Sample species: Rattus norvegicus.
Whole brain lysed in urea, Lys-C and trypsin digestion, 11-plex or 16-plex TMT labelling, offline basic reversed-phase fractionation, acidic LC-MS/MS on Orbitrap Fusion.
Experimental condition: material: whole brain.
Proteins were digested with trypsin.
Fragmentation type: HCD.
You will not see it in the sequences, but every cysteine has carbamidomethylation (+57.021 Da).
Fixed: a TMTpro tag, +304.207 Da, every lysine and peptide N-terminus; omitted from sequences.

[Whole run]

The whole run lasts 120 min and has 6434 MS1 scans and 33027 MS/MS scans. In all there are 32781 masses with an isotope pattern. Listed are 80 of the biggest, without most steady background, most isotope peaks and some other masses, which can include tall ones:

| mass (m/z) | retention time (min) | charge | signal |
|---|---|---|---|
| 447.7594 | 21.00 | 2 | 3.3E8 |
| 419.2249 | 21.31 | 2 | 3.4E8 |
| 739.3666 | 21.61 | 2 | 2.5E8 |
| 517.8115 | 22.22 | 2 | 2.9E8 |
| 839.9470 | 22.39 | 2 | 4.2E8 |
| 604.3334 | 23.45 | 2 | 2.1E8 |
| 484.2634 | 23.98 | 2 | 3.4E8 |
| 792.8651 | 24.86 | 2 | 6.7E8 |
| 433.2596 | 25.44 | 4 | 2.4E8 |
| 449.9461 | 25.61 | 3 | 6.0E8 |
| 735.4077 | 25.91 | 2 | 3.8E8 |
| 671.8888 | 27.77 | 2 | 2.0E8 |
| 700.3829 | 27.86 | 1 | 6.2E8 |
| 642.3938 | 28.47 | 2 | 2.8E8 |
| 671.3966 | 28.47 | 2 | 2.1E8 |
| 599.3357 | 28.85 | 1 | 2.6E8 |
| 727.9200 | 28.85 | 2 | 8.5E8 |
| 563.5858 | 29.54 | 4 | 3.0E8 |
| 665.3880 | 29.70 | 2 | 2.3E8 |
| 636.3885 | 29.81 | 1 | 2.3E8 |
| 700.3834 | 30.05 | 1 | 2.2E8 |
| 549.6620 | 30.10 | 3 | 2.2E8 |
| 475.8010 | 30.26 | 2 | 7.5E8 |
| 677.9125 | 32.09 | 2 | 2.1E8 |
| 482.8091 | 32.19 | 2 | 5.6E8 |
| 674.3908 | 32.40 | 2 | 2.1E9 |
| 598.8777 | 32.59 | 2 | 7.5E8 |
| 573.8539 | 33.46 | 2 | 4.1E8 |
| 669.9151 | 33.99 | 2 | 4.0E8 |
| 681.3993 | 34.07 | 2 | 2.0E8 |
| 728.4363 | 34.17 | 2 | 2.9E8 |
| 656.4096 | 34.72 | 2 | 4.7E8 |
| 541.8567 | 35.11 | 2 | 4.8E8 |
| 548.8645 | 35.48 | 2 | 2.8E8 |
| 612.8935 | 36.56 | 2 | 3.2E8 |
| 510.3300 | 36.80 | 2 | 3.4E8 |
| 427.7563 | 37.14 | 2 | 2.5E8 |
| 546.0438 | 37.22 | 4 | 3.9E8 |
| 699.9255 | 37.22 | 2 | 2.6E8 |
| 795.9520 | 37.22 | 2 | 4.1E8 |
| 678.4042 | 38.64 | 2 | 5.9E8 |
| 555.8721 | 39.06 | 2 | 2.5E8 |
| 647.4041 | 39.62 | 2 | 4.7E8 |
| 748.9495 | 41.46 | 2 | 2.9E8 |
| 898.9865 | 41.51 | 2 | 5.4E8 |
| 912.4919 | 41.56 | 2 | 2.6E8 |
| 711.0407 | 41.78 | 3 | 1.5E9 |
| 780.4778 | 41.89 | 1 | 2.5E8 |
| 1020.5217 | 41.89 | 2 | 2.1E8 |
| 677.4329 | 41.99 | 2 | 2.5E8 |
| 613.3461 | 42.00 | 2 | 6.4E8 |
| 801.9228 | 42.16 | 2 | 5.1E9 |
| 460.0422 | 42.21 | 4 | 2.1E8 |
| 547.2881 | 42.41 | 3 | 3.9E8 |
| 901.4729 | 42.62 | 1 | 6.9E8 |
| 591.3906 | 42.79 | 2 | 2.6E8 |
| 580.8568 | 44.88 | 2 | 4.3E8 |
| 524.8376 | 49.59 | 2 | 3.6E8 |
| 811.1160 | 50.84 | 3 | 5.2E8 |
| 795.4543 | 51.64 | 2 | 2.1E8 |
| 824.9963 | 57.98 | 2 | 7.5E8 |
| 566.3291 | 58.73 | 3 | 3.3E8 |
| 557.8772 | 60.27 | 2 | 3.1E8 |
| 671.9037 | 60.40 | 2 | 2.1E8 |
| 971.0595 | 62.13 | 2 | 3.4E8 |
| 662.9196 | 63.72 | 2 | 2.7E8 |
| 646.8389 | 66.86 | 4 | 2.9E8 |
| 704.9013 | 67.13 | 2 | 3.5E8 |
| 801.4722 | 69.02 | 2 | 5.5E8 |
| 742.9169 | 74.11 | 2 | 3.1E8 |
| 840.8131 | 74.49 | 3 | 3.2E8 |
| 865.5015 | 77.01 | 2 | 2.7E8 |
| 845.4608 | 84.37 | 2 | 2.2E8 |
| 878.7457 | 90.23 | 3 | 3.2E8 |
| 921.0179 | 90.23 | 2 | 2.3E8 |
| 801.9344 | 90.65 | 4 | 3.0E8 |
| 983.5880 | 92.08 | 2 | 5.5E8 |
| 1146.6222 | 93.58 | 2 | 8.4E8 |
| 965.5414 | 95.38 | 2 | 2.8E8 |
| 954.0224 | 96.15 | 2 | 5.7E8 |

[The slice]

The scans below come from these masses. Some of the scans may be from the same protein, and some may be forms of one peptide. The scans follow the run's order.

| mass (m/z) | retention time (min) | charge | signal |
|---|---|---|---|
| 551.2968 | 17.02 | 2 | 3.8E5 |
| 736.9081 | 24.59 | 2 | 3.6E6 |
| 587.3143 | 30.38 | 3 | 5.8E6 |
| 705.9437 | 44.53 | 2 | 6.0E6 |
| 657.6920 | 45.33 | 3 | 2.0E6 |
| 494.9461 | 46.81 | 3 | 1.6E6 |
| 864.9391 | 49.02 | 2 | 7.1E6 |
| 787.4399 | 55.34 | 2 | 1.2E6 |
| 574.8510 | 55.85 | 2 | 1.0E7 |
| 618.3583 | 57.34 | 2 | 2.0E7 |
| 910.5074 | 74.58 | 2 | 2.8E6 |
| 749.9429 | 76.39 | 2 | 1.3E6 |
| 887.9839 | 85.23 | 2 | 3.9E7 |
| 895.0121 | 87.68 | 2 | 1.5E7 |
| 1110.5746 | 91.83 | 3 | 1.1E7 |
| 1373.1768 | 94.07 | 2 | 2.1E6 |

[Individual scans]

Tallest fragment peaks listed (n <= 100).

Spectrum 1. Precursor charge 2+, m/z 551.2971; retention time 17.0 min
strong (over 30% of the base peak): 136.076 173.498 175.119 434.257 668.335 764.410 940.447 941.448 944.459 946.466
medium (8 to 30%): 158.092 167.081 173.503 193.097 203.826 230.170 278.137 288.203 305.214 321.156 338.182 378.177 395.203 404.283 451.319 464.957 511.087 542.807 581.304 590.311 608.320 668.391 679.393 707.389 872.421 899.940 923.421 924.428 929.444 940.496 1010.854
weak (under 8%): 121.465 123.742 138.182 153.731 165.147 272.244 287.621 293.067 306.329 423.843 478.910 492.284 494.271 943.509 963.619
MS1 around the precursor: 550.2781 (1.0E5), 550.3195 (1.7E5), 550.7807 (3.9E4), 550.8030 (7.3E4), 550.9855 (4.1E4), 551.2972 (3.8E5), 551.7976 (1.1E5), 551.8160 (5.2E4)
Shortlist:
#1 ESSVGYR (confidence 99%)
Source protein: Ras and Rab interactor 1 (Rin1, P97680)
Peaks accounted for: 136.08: immonium Y | 158.09: y1-NH3 | 175.12: y1 | 305.21: intact tag | 321.16: y2-NH3 | 338.18: y2 | 378.18: y3-NH3 | 395.20: y3 | 434.26: b1 | 494.27: y4 | 581.30: y5 | 590.31: b3-H2O | 608.32: b3 | 668.34: y6 | 679.39: a4 | 707.39: b4 | 764.41: b5

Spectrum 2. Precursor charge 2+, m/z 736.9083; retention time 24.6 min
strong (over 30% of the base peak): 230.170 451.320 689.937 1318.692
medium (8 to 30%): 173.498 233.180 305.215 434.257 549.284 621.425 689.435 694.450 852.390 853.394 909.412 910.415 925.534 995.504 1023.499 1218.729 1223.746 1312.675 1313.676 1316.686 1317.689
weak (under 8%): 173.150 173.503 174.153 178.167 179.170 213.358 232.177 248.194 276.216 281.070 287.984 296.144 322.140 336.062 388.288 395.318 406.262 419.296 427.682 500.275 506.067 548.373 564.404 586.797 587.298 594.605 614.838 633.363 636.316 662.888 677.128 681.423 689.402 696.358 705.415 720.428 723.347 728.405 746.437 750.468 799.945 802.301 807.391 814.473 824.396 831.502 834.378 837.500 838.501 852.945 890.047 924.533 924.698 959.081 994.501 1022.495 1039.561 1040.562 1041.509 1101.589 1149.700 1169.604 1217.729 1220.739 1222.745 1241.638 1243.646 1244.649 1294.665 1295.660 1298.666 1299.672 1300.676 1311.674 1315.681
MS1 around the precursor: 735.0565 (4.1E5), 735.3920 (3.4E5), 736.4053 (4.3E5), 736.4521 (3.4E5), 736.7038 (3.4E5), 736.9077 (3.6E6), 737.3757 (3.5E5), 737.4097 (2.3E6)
Shortlist:
#1 EDSSEGIK (confidence 99%)
Source protein: Citron rho-interacting kinase (Cit, E9PSL7)
Peaks accounted for: 305.22: intact tag | 406.26: a1 | 434.26: b1 | 451.32: y1 | 549.28: b2 | 564.40: y2 | 621.43: y3 | 636.32: b3 | 723.35: b4 | 750.47: y4 | 824.40: a5 | 834.38: b5-H2O | 837.50: y5 | 852.39: b5 | 909.41: b6 | 924.53: y6 | 994.50: a7 | 1022.50: b7 | 1039.56: y7

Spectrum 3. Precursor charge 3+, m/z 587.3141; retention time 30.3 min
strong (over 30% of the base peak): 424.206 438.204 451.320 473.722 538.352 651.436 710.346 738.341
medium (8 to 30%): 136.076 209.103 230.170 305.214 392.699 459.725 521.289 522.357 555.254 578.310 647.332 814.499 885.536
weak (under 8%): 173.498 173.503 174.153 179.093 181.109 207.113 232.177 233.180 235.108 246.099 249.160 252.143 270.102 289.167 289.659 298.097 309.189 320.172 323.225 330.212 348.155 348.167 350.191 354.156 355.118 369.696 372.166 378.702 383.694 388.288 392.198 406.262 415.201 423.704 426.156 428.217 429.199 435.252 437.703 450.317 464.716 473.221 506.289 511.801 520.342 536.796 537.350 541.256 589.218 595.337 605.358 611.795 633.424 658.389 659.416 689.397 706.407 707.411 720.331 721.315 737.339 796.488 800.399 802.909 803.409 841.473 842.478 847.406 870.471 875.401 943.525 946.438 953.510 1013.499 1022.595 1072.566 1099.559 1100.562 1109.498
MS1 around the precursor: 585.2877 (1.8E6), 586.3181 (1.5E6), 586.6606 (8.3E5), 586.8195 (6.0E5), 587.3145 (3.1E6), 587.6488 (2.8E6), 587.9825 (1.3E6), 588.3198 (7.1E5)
Shortlist:
#1 TDGCHAYLSK (confidence 99%)
Source protein: Adenylyl cyclase-associated protein 1 (Cap1, Q08163)
Peaks accounted for: 136.08: immonium Y | 181.11: internal-HA-CO | 207.11: internal-AY-CO | 209.10: internal-HA | 235.11: internal-AY | 270.10: internal-CH-CO | 298.10: internal-CH | 305.21: intact tag | 355.12: internal-GCH | 372.17: internal-HAY | 406.26: b1 | 426.16: internal-GCHA | 429.20: b5-H2O++ | 438.20: b5++ | 451.32: y1 | 464.72: b6-H2O++ | 473.72: b6++ | 511.80: y6++ | 520.34: y2-H2O | 521.29: b2 | 538.35: y2 | 555.25: b7++ | 578.31: b3 | 611.80: b8++ | 633.42: y3-H2O | 651.44: y3 | 710.35: a4 | 720.33: b4-H2O | 738.34: b4 | 796.49: y4-H2O | 814.50: y4 | 847.41: a5 | 875.40: b5 | 885.54: y5 | 946.44: b6 | 1022.60: y6 | 1109.50: b7

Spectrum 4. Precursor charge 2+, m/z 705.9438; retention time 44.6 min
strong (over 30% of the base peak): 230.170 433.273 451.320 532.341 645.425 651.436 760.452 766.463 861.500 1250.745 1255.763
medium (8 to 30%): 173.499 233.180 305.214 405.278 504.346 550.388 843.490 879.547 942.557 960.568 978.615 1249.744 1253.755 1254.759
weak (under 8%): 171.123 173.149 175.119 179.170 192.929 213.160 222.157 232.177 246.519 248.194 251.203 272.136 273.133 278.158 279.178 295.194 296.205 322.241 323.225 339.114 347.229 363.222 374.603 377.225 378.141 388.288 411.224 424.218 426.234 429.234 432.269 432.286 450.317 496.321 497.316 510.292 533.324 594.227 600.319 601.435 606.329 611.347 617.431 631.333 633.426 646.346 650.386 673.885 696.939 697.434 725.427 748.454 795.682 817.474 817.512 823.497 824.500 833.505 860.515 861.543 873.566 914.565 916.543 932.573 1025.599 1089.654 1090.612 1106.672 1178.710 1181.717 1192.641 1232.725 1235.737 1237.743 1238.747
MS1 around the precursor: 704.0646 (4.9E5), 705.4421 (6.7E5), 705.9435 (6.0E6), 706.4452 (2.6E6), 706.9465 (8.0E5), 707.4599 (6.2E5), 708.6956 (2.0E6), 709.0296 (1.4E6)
Shortlist:
#1 QVIDTVK (confidence 98%)
Source protein: Syntaphilin (Snph, B5DF41)
Peaks accounted for: 213.16: internal-VI | 305.21: intact tag | 405.28: a1 | 429.23: internal-VIDT | 433.27: b1 | 451.32: y1 | 504.35: a2 | 532.34: b2 | 550.39: y2 | 617.43: a3 | 633.43: y3-H2O | 645.43: b3 | 651.44: y3 | 696.94: prec-H2O++ | 697.43: prec-NH3++ | 748.45: y4-H2O | 760.45: b4 | 766.46: y4 | 833.51: a5 | 843.49: b5-H2O | 861.50: b5 | 861.54: y5-H2O | 879.55: y5 | 932.57: a6 | 942.56: b6-H2O | 960.57: b6 | 978.62: y6

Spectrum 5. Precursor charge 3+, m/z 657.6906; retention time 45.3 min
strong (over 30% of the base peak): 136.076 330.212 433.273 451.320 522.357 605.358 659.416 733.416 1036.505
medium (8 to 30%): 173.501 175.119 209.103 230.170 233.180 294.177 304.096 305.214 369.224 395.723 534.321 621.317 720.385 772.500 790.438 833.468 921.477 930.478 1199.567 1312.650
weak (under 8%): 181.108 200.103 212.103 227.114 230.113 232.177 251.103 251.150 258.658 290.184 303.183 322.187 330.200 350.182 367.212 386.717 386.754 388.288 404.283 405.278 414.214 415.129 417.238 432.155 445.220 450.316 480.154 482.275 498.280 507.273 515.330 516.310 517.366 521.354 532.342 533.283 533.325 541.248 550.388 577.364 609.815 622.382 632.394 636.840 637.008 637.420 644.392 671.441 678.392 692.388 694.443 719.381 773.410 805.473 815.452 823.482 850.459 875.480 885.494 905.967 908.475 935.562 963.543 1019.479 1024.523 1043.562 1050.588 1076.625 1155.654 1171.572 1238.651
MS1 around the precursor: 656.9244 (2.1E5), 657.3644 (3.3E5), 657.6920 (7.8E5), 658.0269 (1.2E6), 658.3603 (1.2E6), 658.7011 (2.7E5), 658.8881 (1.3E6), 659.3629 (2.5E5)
Shortlist:
#1 QTAQGMDYLHAK (confidence 99%)
Source protein: Serine/threonine-protein kinase A-Raf (Araf, P14056) (or a close relative)
Peaks accounted for: 136.08: immonium Y | 181.11: internal-HA-CO | 200.10: internal-AQ | 209.10: internal-HA | 251.15: internal-LH | 304.10: internal-GMD | 305.21: intact tag | 322.19: internal-LHA | 330.21: y3++ | 386.75: y4++ | 405.28: a1 | 414.21: internal-YLH | 432.16: internal-QGMD | 433.27: b1 | 451.32: y1 | 516.31: b2-H2O | 522.36: y2 | 534.32: b2 | 577.36: a3 | 605.36: b3 | 659.42: y3 | 719.38: y10++ | 733.42: b4 | 772.50: y4 | 773.41: b5-NH3 | 790.44: b5 | 921.48: b6 | 935.56: y5 | 1019.48: b7-NH3 | 1036.51: b7 | 1050.59: y6 | 1171.57: a8 | 1199.57: b8 | 1238.65: y8 | 1312.65: b9

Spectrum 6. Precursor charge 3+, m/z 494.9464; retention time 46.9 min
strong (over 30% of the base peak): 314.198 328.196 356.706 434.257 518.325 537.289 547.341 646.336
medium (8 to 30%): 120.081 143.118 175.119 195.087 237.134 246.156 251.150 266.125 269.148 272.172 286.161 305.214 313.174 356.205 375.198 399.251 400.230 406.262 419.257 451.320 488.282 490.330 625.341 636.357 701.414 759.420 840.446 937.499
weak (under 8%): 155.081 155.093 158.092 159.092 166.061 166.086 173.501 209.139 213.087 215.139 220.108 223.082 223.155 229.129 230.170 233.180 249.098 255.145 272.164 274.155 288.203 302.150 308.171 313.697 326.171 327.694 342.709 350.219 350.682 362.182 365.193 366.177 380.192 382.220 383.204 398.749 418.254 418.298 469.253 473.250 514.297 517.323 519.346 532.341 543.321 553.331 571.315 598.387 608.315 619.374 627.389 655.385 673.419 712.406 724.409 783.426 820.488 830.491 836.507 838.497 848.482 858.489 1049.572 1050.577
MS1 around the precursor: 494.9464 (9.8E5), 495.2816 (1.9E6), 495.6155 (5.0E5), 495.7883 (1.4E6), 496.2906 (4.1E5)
Shortlist:
#1 EPDLVHLEAR (confidence 99%)
Source protein: Sortilin-related VPS10 domain containing receptor 1 (Sorcs1, A0A8I6AEA1)
Peaks accounted for: 158.09: y1-NH3 | 175.12: y1 | 229.13: y2-NH3 | 246.16: y2 | 305.21: intact tag | 313.17: y5++ | 326.17: internal-PDL | 350.22: internal-LVH | 362.18: internal-HLE-H2O | 375.20: y3 | 380.19: internal-HLE | 406.26: a1 | 434.26: b1 | 488.28: y4 | 608.32: y5-NH3 | 625.34: y5 | 646.34: b3 | 724.41: y6 | 759.42: b4 | 830.49: a5 | 858.49: b5 | 1049.57: y9
Probably co-isolated: EIPGFVHQPR [z=3] - 272.17: y2 | 400.23: y3 | 537.29: y4 | 547.34: b2 | 636.36: y5 | 701.41: b4 | 783.43: y6 | 840.45: y7 | 848.48: b5 | 937.50: y8 | 1050.58: y9

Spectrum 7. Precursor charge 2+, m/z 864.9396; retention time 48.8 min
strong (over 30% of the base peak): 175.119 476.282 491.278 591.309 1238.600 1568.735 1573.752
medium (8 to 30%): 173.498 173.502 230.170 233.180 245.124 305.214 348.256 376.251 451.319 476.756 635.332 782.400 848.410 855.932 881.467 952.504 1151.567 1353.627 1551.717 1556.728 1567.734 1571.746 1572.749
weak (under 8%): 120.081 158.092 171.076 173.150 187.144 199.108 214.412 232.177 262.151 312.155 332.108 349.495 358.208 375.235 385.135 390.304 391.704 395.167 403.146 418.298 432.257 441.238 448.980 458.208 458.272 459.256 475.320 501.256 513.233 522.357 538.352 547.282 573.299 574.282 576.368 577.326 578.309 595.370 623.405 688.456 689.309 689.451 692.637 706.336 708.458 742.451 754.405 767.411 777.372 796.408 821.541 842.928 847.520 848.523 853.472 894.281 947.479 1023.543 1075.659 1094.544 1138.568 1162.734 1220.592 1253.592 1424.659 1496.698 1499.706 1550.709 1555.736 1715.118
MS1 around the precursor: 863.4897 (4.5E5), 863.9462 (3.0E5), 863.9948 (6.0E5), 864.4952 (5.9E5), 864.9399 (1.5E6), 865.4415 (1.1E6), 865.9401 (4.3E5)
Shortlist:
#1 ADSGFVAADDTLSR (confidence 99%)
Source protein: Syntaphilin (Snph, B5DF41)
Peaks accounted for: 120.08: immonium F | 158.09: y1-NH3 | 175.12: y1 | 245.12: y2-NH3 | 262.15: y2 | 305.21: intact tag | 332.11: internal-DDT | 348.26: a1 | 358.21: y3-NH3 | 375.24: y3 | 376.25: b1 | 403.15: internal-ADDT | 458.27: y4-H2O | 459.26: y4-NH3 | 476.28: y4 | 491.28: b2 | 573.30: y5-H2O | 574.28: y5-NH3 | 578.31: b3 | 591.31: y5 | 635.33: b4 | 689.31: y6-NH3 | 706.34: y6 | 754.41: a5 | 777.37: y7 | 782.40: b5 | 848.41: y8 | 853.47: a6 | 855.93: prec-H2O++ | 881.47: b6 | 947.48: y9 | 952.50: b7 | 1023.54: b8 | 1094.54: y10 | 1138.57: b9 | 1151.57: y11 | 1220.59: y12-H2O | 1238.60: y12 | 1253.59: b10 | 1353.63: y13

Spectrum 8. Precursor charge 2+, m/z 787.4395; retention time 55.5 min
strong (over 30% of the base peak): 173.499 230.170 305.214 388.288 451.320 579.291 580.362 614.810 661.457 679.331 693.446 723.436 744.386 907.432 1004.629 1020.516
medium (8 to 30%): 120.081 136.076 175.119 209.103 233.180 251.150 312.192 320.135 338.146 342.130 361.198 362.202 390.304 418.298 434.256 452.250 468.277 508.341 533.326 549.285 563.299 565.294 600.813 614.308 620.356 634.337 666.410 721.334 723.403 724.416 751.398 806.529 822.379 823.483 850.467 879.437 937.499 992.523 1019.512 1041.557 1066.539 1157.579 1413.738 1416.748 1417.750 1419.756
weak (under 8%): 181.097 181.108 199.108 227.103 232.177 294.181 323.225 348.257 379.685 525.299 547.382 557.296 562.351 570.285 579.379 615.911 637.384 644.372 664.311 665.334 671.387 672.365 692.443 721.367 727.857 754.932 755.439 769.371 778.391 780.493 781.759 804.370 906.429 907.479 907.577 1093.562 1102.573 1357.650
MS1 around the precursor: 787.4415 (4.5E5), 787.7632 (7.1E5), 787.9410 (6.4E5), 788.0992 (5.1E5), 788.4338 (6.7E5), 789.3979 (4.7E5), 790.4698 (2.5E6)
Shortlist:
#1 LDSMVSEGK (confidence 99%)
Source protein: Dedicator of cyto-kinesis 3 (Dock3, F1M4N6)
Peaks accounted for: 305.21: intact tag | 390.30: a1 | 418.30: b1 | 451.32: y1 | 508.34: y2 | 533.33: b2 | 570.29: y8-NH3++ | 620.36: b3 | 637.38: y3 | 723.40: a4 | 724.42: y4 | 751.40: b4 | 823.48: y5 | 850.47: b5 | 937.50: b6 | 1041.56: y7 | 1066.54: b7

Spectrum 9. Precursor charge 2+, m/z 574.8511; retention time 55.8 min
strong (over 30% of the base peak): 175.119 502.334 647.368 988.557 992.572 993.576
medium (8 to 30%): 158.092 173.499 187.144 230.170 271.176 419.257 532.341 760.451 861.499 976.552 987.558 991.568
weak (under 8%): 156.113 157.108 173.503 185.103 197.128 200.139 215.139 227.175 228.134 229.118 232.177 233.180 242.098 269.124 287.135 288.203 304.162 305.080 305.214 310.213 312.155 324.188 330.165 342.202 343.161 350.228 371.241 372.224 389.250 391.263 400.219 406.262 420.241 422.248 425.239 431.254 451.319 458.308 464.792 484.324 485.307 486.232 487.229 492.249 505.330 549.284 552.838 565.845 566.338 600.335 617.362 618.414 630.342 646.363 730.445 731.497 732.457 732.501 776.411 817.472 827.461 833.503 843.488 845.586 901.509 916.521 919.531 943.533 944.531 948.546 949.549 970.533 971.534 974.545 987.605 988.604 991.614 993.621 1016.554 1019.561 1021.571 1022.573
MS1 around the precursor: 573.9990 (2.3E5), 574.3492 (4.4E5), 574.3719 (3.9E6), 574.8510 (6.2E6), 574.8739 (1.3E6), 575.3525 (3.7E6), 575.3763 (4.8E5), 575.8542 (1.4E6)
Shortlist:
#1 NIDLTLR (confidence 99%)
Source protein: NmrA-like family domain-containing protein 1 (Nmral1, A0A8I6G633)
Peaks accounted for: 157.11: y1-H2O | 158.09: y1-NH3 | 175.12: y1 | 187.14: internal-LT-CO | 197.13: internal-LT-H2O | 215.14: internal-LT | 229.12: internal-ID | 271.18: y2-NH3 | 288.20: y2 | 305.21: intact tag | 312.16: internal-DLT-H2O | 330.17: internal-DLT | 342.20: internal-IDL | 371.24: y3-H2O | 372.22: y3-NH3 | 389.25: y3 | 391.26: a1 | 419.26: b1 | 484.32: y4-H2O | 485.31: y4-NH3 | 502.33: y4 | 532.34: b2 | 565.85: prec-H2O++ | 566.34: prec-NH3++ | 600.34: y5-NH3 | 617.36: y5 | 630.34: b3-NH3 | 647.37: b3 | 730.45: y6 | 732.46: a4 | 760.45: b4 | 833.50: a5 | 843.49: b5-H2O | 861.50: b5

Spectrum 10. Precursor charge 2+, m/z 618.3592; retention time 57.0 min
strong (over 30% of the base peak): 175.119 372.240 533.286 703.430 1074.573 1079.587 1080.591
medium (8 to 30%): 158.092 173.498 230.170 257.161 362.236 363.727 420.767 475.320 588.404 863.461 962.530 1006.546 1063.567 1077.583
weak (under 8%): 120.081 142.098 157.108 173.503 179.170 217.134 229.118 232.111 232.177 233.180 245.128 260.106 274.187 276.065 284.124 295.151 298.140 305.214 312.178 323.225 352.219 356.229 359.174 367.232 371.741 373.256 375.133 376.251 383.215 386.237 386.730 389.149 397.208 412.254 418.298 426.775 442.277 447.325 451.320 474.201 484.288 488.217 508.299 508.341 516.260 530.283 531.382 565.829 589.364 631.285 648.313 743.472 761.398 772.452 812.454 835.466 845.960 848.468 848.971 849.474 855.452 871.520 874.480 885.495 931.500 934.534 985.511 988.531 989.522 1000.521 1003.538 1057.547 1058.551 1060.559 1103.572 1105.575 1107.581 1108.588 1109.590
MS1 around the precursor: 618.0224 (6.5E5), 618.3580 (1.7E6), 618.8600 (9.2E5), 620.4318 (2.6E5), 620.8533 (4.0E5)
Shortlist:
#1 GIIDCVVR (confidence 99%)
Source protein: ADP/ATP translocase 1 (Slc25a4, Q05962) (or a close relative)
Peaks accounted for: 157.11: y1-H2O | 158.09: y1-NH3 | 175.12: y1 | 257.16: y2-NH3 | 274.19: y2 | 305.21: intact tag | 356.23: y3-NH3 | 359.17: internal-CVV | 362.24: b1 | 373.26: y3 | 375.13: internal-DCV | 389.15: internal-IDC | 447.33: a2 | 474.20: internal-DCVV | 475.32: b2 | 488.22: internal-IDCV | 516.26: y4-NH3 | 533.29: y4 | 588.40: b3 | 631.29: y5-NH3 | 648.31: y5 | 703.43: b4 | 761.40: y6 | 835.47: a5 | 863.46: b5 | 874.48: y7 | 934.53: a6 | 962.53: b6

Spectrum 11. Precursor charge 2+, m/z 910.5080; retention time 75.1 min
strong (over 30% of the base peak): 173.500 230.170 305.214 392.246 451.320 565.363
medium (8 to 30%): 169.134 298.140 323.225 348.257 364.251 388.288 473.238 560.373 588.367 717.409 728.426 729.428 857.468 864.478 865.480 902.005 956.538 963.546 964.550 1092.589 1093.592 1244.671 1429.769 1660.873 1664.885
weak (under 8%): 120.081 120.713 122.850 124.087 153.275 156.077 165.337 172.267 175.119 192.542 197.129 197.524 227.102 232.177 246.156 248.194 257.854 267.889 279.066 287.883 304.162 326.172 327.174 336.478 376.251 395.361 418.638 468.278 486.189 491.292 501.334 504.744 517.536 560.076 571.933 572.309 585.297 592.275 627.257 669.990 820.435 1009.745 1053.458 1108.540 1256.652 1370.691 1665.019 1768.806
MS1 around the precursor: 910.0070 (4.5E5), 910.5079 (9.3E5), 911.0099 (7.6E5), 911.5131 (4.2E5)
Shortlist:
#1 SPVEFVEYNK (confidence 99%)
Source protein: 1-phosphatidylinositol 4,5-bisphosphate phosphodiesterase beta-1 (Plcb1, P10687)
Peaks accounted for: 120.08: immonium F | 305.21: intact tag | 326.17: internal-PVE | 364.25: a1 | 392.25: b1 | 451.32: y1 | 473.24: internal-PVEF | 560.37: a3 | 565.36: y2 | 572.31: internal-PVEFV | 588.37: b3 | 717.41: b4 | 728.43: y3 | 857.47: y4 | 864.48: b5 | 956.54: y5 | 963.55: b6 | 964.55: b6 13C | 1092.59: b7

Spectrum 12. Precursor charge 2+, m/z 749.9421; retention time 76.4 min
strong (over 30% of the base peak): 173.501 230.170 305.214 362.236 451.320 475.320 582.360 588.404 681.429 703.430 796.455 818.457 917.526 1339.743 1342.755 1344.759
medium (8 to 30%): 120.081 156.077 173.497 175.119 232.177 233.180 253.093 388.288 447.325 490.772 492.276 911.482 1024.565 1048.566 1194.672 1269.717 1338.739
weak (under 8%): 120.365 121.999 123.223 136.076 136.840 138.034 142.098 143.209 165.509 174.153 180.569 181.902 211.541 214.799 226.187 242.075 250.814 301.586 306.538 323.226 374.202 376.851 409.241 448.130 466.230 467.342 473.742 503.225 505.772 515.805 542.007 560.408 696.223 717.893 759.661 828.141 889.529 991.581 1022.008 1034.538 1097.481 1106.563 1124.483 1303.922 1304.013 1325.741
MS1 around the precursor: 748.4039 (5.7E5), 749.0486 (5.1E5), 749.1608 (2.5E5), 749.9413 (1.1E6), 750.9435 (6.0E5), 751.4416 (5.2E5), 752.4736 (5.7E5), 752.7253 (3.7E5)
Shortlist:
#1 GIIDDVMK (confidence 99%)
Source protein: Centrosomal protein of 76 kDa (Cep76, A6IXV7)
Peaks accounted for: 305.21: intact tag | 362.24: b1 | 447.33: a2 | 451.32: y1 | 475.32: b2 | 560.41: a3 | 582.36: y2 | 588.40: b3 | 681.43: y3 | 703.43: b4 | 796.46: y4 | 818.46: b5 | 889.53: a6 | 911.48: y5 | 917.53: b6 | 1024.57: y6 | 1048.57: b7

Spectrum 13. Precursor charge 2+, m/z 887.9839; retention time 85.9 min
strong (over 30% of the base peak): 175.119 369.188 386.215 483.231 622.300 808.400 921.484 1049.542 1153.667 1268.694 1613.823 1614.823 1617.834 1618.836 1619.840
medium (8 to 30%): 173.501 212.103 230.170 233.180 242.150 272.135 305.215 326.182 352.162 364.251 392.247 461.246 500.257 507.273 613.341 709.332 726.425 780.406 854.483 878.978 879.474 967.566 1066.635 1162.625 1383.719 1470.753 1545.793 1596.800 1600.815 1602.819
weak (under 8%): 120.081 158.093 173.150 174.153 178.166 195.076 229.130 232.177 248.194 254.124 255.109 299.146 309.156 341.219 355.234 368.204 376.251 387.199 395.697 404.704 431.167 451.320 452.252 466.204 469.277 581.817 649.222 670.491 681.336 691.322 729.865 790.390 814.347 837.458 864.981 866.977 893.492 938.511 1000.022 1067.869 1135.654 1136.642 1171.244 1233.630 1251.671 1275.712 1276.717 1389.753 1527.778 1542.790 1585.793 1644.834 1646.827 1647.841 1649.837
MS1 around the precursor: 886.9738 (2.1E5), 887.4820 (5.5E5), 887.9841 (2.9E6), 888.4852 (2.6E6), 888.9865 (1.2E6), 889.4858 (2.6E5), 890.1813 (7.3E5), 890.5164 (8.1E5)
Shortlist:
#1 SDDSVIQLLNPNR (confidence 99%)
Source protein: Cell adhesion molecule 1 (Cadm1, Q6AYP5)
Peaks accounted for: 158.09: y1-NH3 | 175.12: y1 | 212.10: internal-NP | 242.15: internal-IQ | 272.14: y2-NH3 | 305.22: intact tag | 341.22: internal-VIQ | 355.23: internal-IQL | 364.25: a1 | 368.20: y3-H2O | 369.19: y3-NH3 | 386.22: y3 | 392.25: b1 | 469.28: internal-QLLN | 483.23: y4-NH3 | 500.26: y4 | 507.27: b2 | 613.34: y5 | 622.30: b3 | 681.34: a4 | 691.32: b4-H2O | 709.33: b4 | 726.43: y6 | 780.41: a5 | 790.39: b5-H2O | 808.40: b5 | 837.46: y7-NH3 | 854.48: y7 | 878.98: prec-H2O++ | 879.47: prec-NH3++ | 893.49: a6 | 921.48: b6 | 967.57: y8 | 1049.54: b7 | 1066.64: y9 | 1135.65: y10-H2O | 1136.64: y10-NH3 | 1153.67: y10 | 1162.63: b8 | 1251.67: y11-NH3 | 1268.69: y11 | 1275.71: b9 | 1276.72: b9 13C | 1383.72: y12 | 1389.75: b10

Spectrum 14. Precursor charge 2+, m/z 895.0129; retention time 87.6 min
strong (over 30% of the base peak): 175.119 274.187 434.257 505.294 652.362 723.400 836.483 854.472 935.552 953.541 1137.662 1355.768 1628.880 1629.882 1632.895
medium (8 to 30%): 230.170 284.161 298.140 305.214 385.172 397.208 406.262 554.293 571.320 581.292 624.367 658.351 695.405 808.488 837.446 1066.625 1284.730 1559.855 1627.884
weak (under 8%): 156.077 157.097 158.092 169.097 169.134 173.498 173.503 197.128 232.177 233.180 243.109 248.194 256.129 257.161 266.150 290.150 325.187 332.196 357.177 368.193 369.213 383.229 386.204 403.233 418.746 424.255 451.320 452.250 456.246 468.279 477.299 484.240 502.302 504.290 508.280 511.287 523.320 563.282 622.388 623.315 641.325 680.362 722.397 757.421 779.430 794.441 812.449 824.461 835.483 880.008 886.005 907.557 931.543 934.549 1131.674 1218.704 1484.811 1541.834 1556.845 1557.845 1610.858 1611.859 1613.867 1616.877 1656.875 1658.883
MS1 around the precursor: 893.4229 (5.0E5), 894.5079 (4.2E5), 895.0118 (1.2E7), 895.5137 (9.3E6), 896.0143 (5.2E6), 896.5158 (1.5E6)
Shortlist:
#1 EAFAIVPVSPAEVR (confidence 99%)
Source protein: Inositol 1,4,5-trisphosphate-gated calcium channel ITPR1 (Itpr1, P29994)
Peaks accounted for: 158.09: y1-NH3 | 169.10: internal-PA | 169.13: internal-VP-CO | 175.12: y1 | 197.13: internal-VP | 256.13: internal-SPA | 257.16: y2-NH3 | 266.15: internal-PVS-H2O | 274.19: y2 | 284.16: internal-PVS | 290.15: internal-AFA | 298.14: internal-PAE | 305.21: intact tag | 332.20: internal-FAI | 383.23: internal-VPVS | 385.17: internal-SPAE | 386.20: y3-NH3 | 397.21: internal-PAEV | 403.23: y3 | 406.26: a1 | 434.26: b1 | 452.25: internal-PVSPA | 477.30: a2 | 505.29: b2 | 554.29: y5-NH3 | 571.32: y5 | 581.29: internal-PVSPAE | 624.37: a3 | 641.33: y6-NH3 | 652.36: b3 | 658.35: y6 | 695.41: a4 | 723.40: b4 | 757.42: y7 | 808.49: a5 | 836.48: b5 | 837.45: y8-NH3 | 854.47: y8 | 886.01: prec-H2O++ | 907.56: a6 | 935.55: b6 | 953.54: y9 | 1066.63: y10 | 1131.67: b8 | 1137.66: y11 | 1218.70: b9 | 1284.73: y12 | 1355.77: y13

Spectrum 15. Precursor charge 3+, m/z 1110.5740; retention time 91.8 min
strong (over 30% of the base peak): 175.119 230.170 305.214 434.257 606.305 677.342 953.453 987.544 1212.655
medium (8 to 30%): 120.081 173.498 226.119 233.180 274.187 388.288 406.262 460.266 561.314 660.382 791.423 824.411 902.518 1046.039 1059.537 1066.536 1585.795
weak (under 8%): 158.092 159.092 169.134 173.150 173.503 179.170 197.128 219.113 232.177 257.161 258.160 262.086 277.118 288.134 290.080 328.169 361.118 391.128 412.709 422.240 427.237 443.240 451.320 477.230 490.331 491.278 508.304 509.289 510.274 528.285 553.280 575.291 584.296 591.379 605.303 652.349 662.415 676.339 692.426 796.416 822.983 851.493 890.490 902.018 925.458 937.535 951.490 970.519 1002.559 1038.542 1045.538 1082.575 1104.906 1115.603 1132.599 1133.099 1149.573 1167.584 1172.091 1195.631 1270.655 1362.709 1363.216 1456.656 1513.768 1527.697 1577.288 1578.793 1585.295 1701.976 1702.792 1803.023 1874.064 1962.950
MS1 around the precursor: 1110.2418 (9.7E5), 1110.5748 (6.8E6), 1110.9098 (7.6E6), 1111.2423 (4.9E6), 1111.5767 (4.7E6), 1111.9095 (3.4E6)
Shortlist:
#1 EGDAFELTCEATGKPQPVMVTWVR (confidence 99%)
Source protein: Cell adhesion molecule 1 (Cadm1, Q6AYP5)
Peaks accounted for: 120.08: immonium F | 158.09: y1-NH3 | 159.09: immonium W | 169.13: internal-PV-CO | 175.12: y1 | 197.13: internal-PV | 219.11: internal-AF | 226.12: internal-PQ | 257.16: y2-NH3 | 262.09: internal-TC | 274.19: y2 | 277.12: internal-FE | 288.13: internal-TW | 290.08: internal-CE | 305.21: intact tag | 328.17: internal-PVM | 361.12: internal-CEA | 391.13: internal-TCE | 406.26: a1 | 422.24: internal-PQPV | 427.24: internal-PVMV | 434.26: b1 | 443.24: y3-NH3 | 460.27: y3 | 490.33: internal-GK | 491.28: b2 | 528.29: internal-PVMVT | 553.28: internal-PQPVM | 561.31: y4 | 591.38: internal-TGK | 606.31: b3 | 652.35: internal-PQPVMV | 660.38: y5 | 662.42: internal-ATGK | 677.34: b4 | 791.42: y6 | 796.42: a5 | 822.98: y11++ | 824.41: b5 | 851.49: y12++ | 890.49: y7 | 902.02: y13++ | 902.52: y13++ 13C | 925.46: a6 | 937.54: y14++ | 953.45: b6 | 970.52: y8-NH3 | 987.54: y8 | 1038.54: a7 | 1059.54: b14++ | 1066.54: b7 | 1104.91: prec-NH3+++ | 1115.60: y9 | 1132.60: y17++ | 1133.10: y17++ 13C | 1149.57: b8-H2O | 1167.58: b8 | 1172.09: b16++ | 1195.63: y10-NH3 | 1212.66: y10 | 1362.71: y21++ | 1363.22: y21++ 13C | 1456.66: b10 | 1527.70: b11 | 1701.98: y12 | 1803.02: y13 | 1874.06: y14

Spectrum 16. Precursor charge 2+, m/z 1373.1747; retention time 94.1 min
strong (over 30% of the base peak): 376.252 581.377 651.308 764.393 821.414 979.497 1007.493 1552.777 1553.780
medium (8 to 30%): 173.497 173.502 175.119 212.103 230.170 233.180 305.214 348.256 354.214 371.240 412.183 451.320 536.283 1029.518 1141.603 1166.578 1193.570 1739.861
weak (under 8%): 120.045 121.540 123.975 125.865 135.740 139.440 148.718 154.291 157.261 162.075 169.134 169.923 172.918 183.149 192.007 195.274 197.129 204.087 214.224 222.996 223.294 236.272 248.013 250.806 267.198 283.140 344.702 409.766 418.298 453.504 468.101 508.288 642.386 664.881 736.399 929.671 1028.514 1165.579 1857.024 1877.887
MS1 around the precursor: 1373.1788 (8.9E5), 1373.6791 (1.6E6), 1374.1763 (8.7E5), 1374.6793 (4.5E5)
Shortlist:
#1 ACDLGWWPNAELTGCEPIPVR (confidence 99%)
Source protein: Metabotropic glutamate receptor 1 (Grm1, P23385)
Peaks accounted for: 169.13: internal-PV-CO | 175.12: y1 | 197.13: internal-PV | 212.10: internal-PN | 283.14: internal-PNA | 305.21: intact tag | 348.26: a1 | 354.21: y3-NH3 | 371.24: y3 | 376.25: b1 | 412.18: internal-PNAE | 508.29: a2 | 536.28: b2 | 581.38: y5 | 651.31: b3 | 736.40: a4 | 764.39: b4 | 821.41: b5 | 979.50: a6 | 1007.49: b6 | 1028.51: y9 | 1029.52: y9 13C | 1141.60: y10 | 1165.58: a7 | 1166.58: a7 13C | 1193.57: b7 | 1552.78: y14 | 1553.78: y14 13C

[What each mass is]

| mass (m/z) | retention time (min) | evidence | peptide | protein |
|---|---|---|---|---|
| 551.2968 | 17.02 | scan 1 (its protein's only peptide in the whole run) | ESSVGYR | Rin1 (rests on one peptide) |
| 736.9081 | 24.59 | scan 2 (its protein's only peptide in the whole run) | EDSSEGIK | Cit (rests on one peptide) |
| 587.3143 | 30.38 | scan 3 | TDGCHAYLSK | Cap1 |
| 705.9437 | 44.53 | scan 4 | QVIDTVK | Snph |
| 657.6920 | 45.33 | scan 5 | QTAQGMDYLHAK | Araf (or a close relative) |
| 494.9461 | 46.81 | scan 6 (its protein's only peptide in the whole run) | EPDLVHLEAR | Sorcs1 (rests on one peptide) |
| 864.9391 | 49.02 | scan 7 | ADSGFVAADDTLSR | Snph |
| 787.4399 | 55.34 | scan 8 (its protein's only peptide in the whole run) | LDSMVSEGK | Dock3 (rests on one peptide) |
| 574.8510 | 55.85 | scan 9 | NIDLTLR | Nmral1 |
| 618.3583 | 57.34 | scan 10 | GIIDCVVR | Slc25a4 (or a close relative) |
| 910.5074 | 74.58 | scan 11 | SPVEFVEYNK | Plcb1 |
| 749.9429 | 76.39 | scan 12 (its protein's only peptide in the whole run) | GIIDDVMK | Cep76 (rests on one peptide) |
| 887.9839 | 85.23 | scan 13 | SDDSVIQLLNPNR | Cadm1 |
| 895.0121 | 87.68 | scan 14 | EAFAIVPVSPAEVR | Itpr1 |
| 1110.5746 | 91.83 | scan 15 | EGDAFELTCEATGKPQPVMVTWVR | Cadm1 |
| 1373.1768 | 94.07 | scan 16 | ACDLGWWPNAELTGCEPIPVR | Grm1 |

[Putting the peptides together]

- Scans 4 and 7: 2 peptides of Syntaphilin (Snph, B5DF41). These scans cover residues 147-153 and 241-254 of its 504 residues.
- Scans 13 and 15: 2 peptides of Cell adhesion molecule 1 (Cadm1, Q6AYP5). These scans cover residues 72-84 and 262-285 of its 476 residues.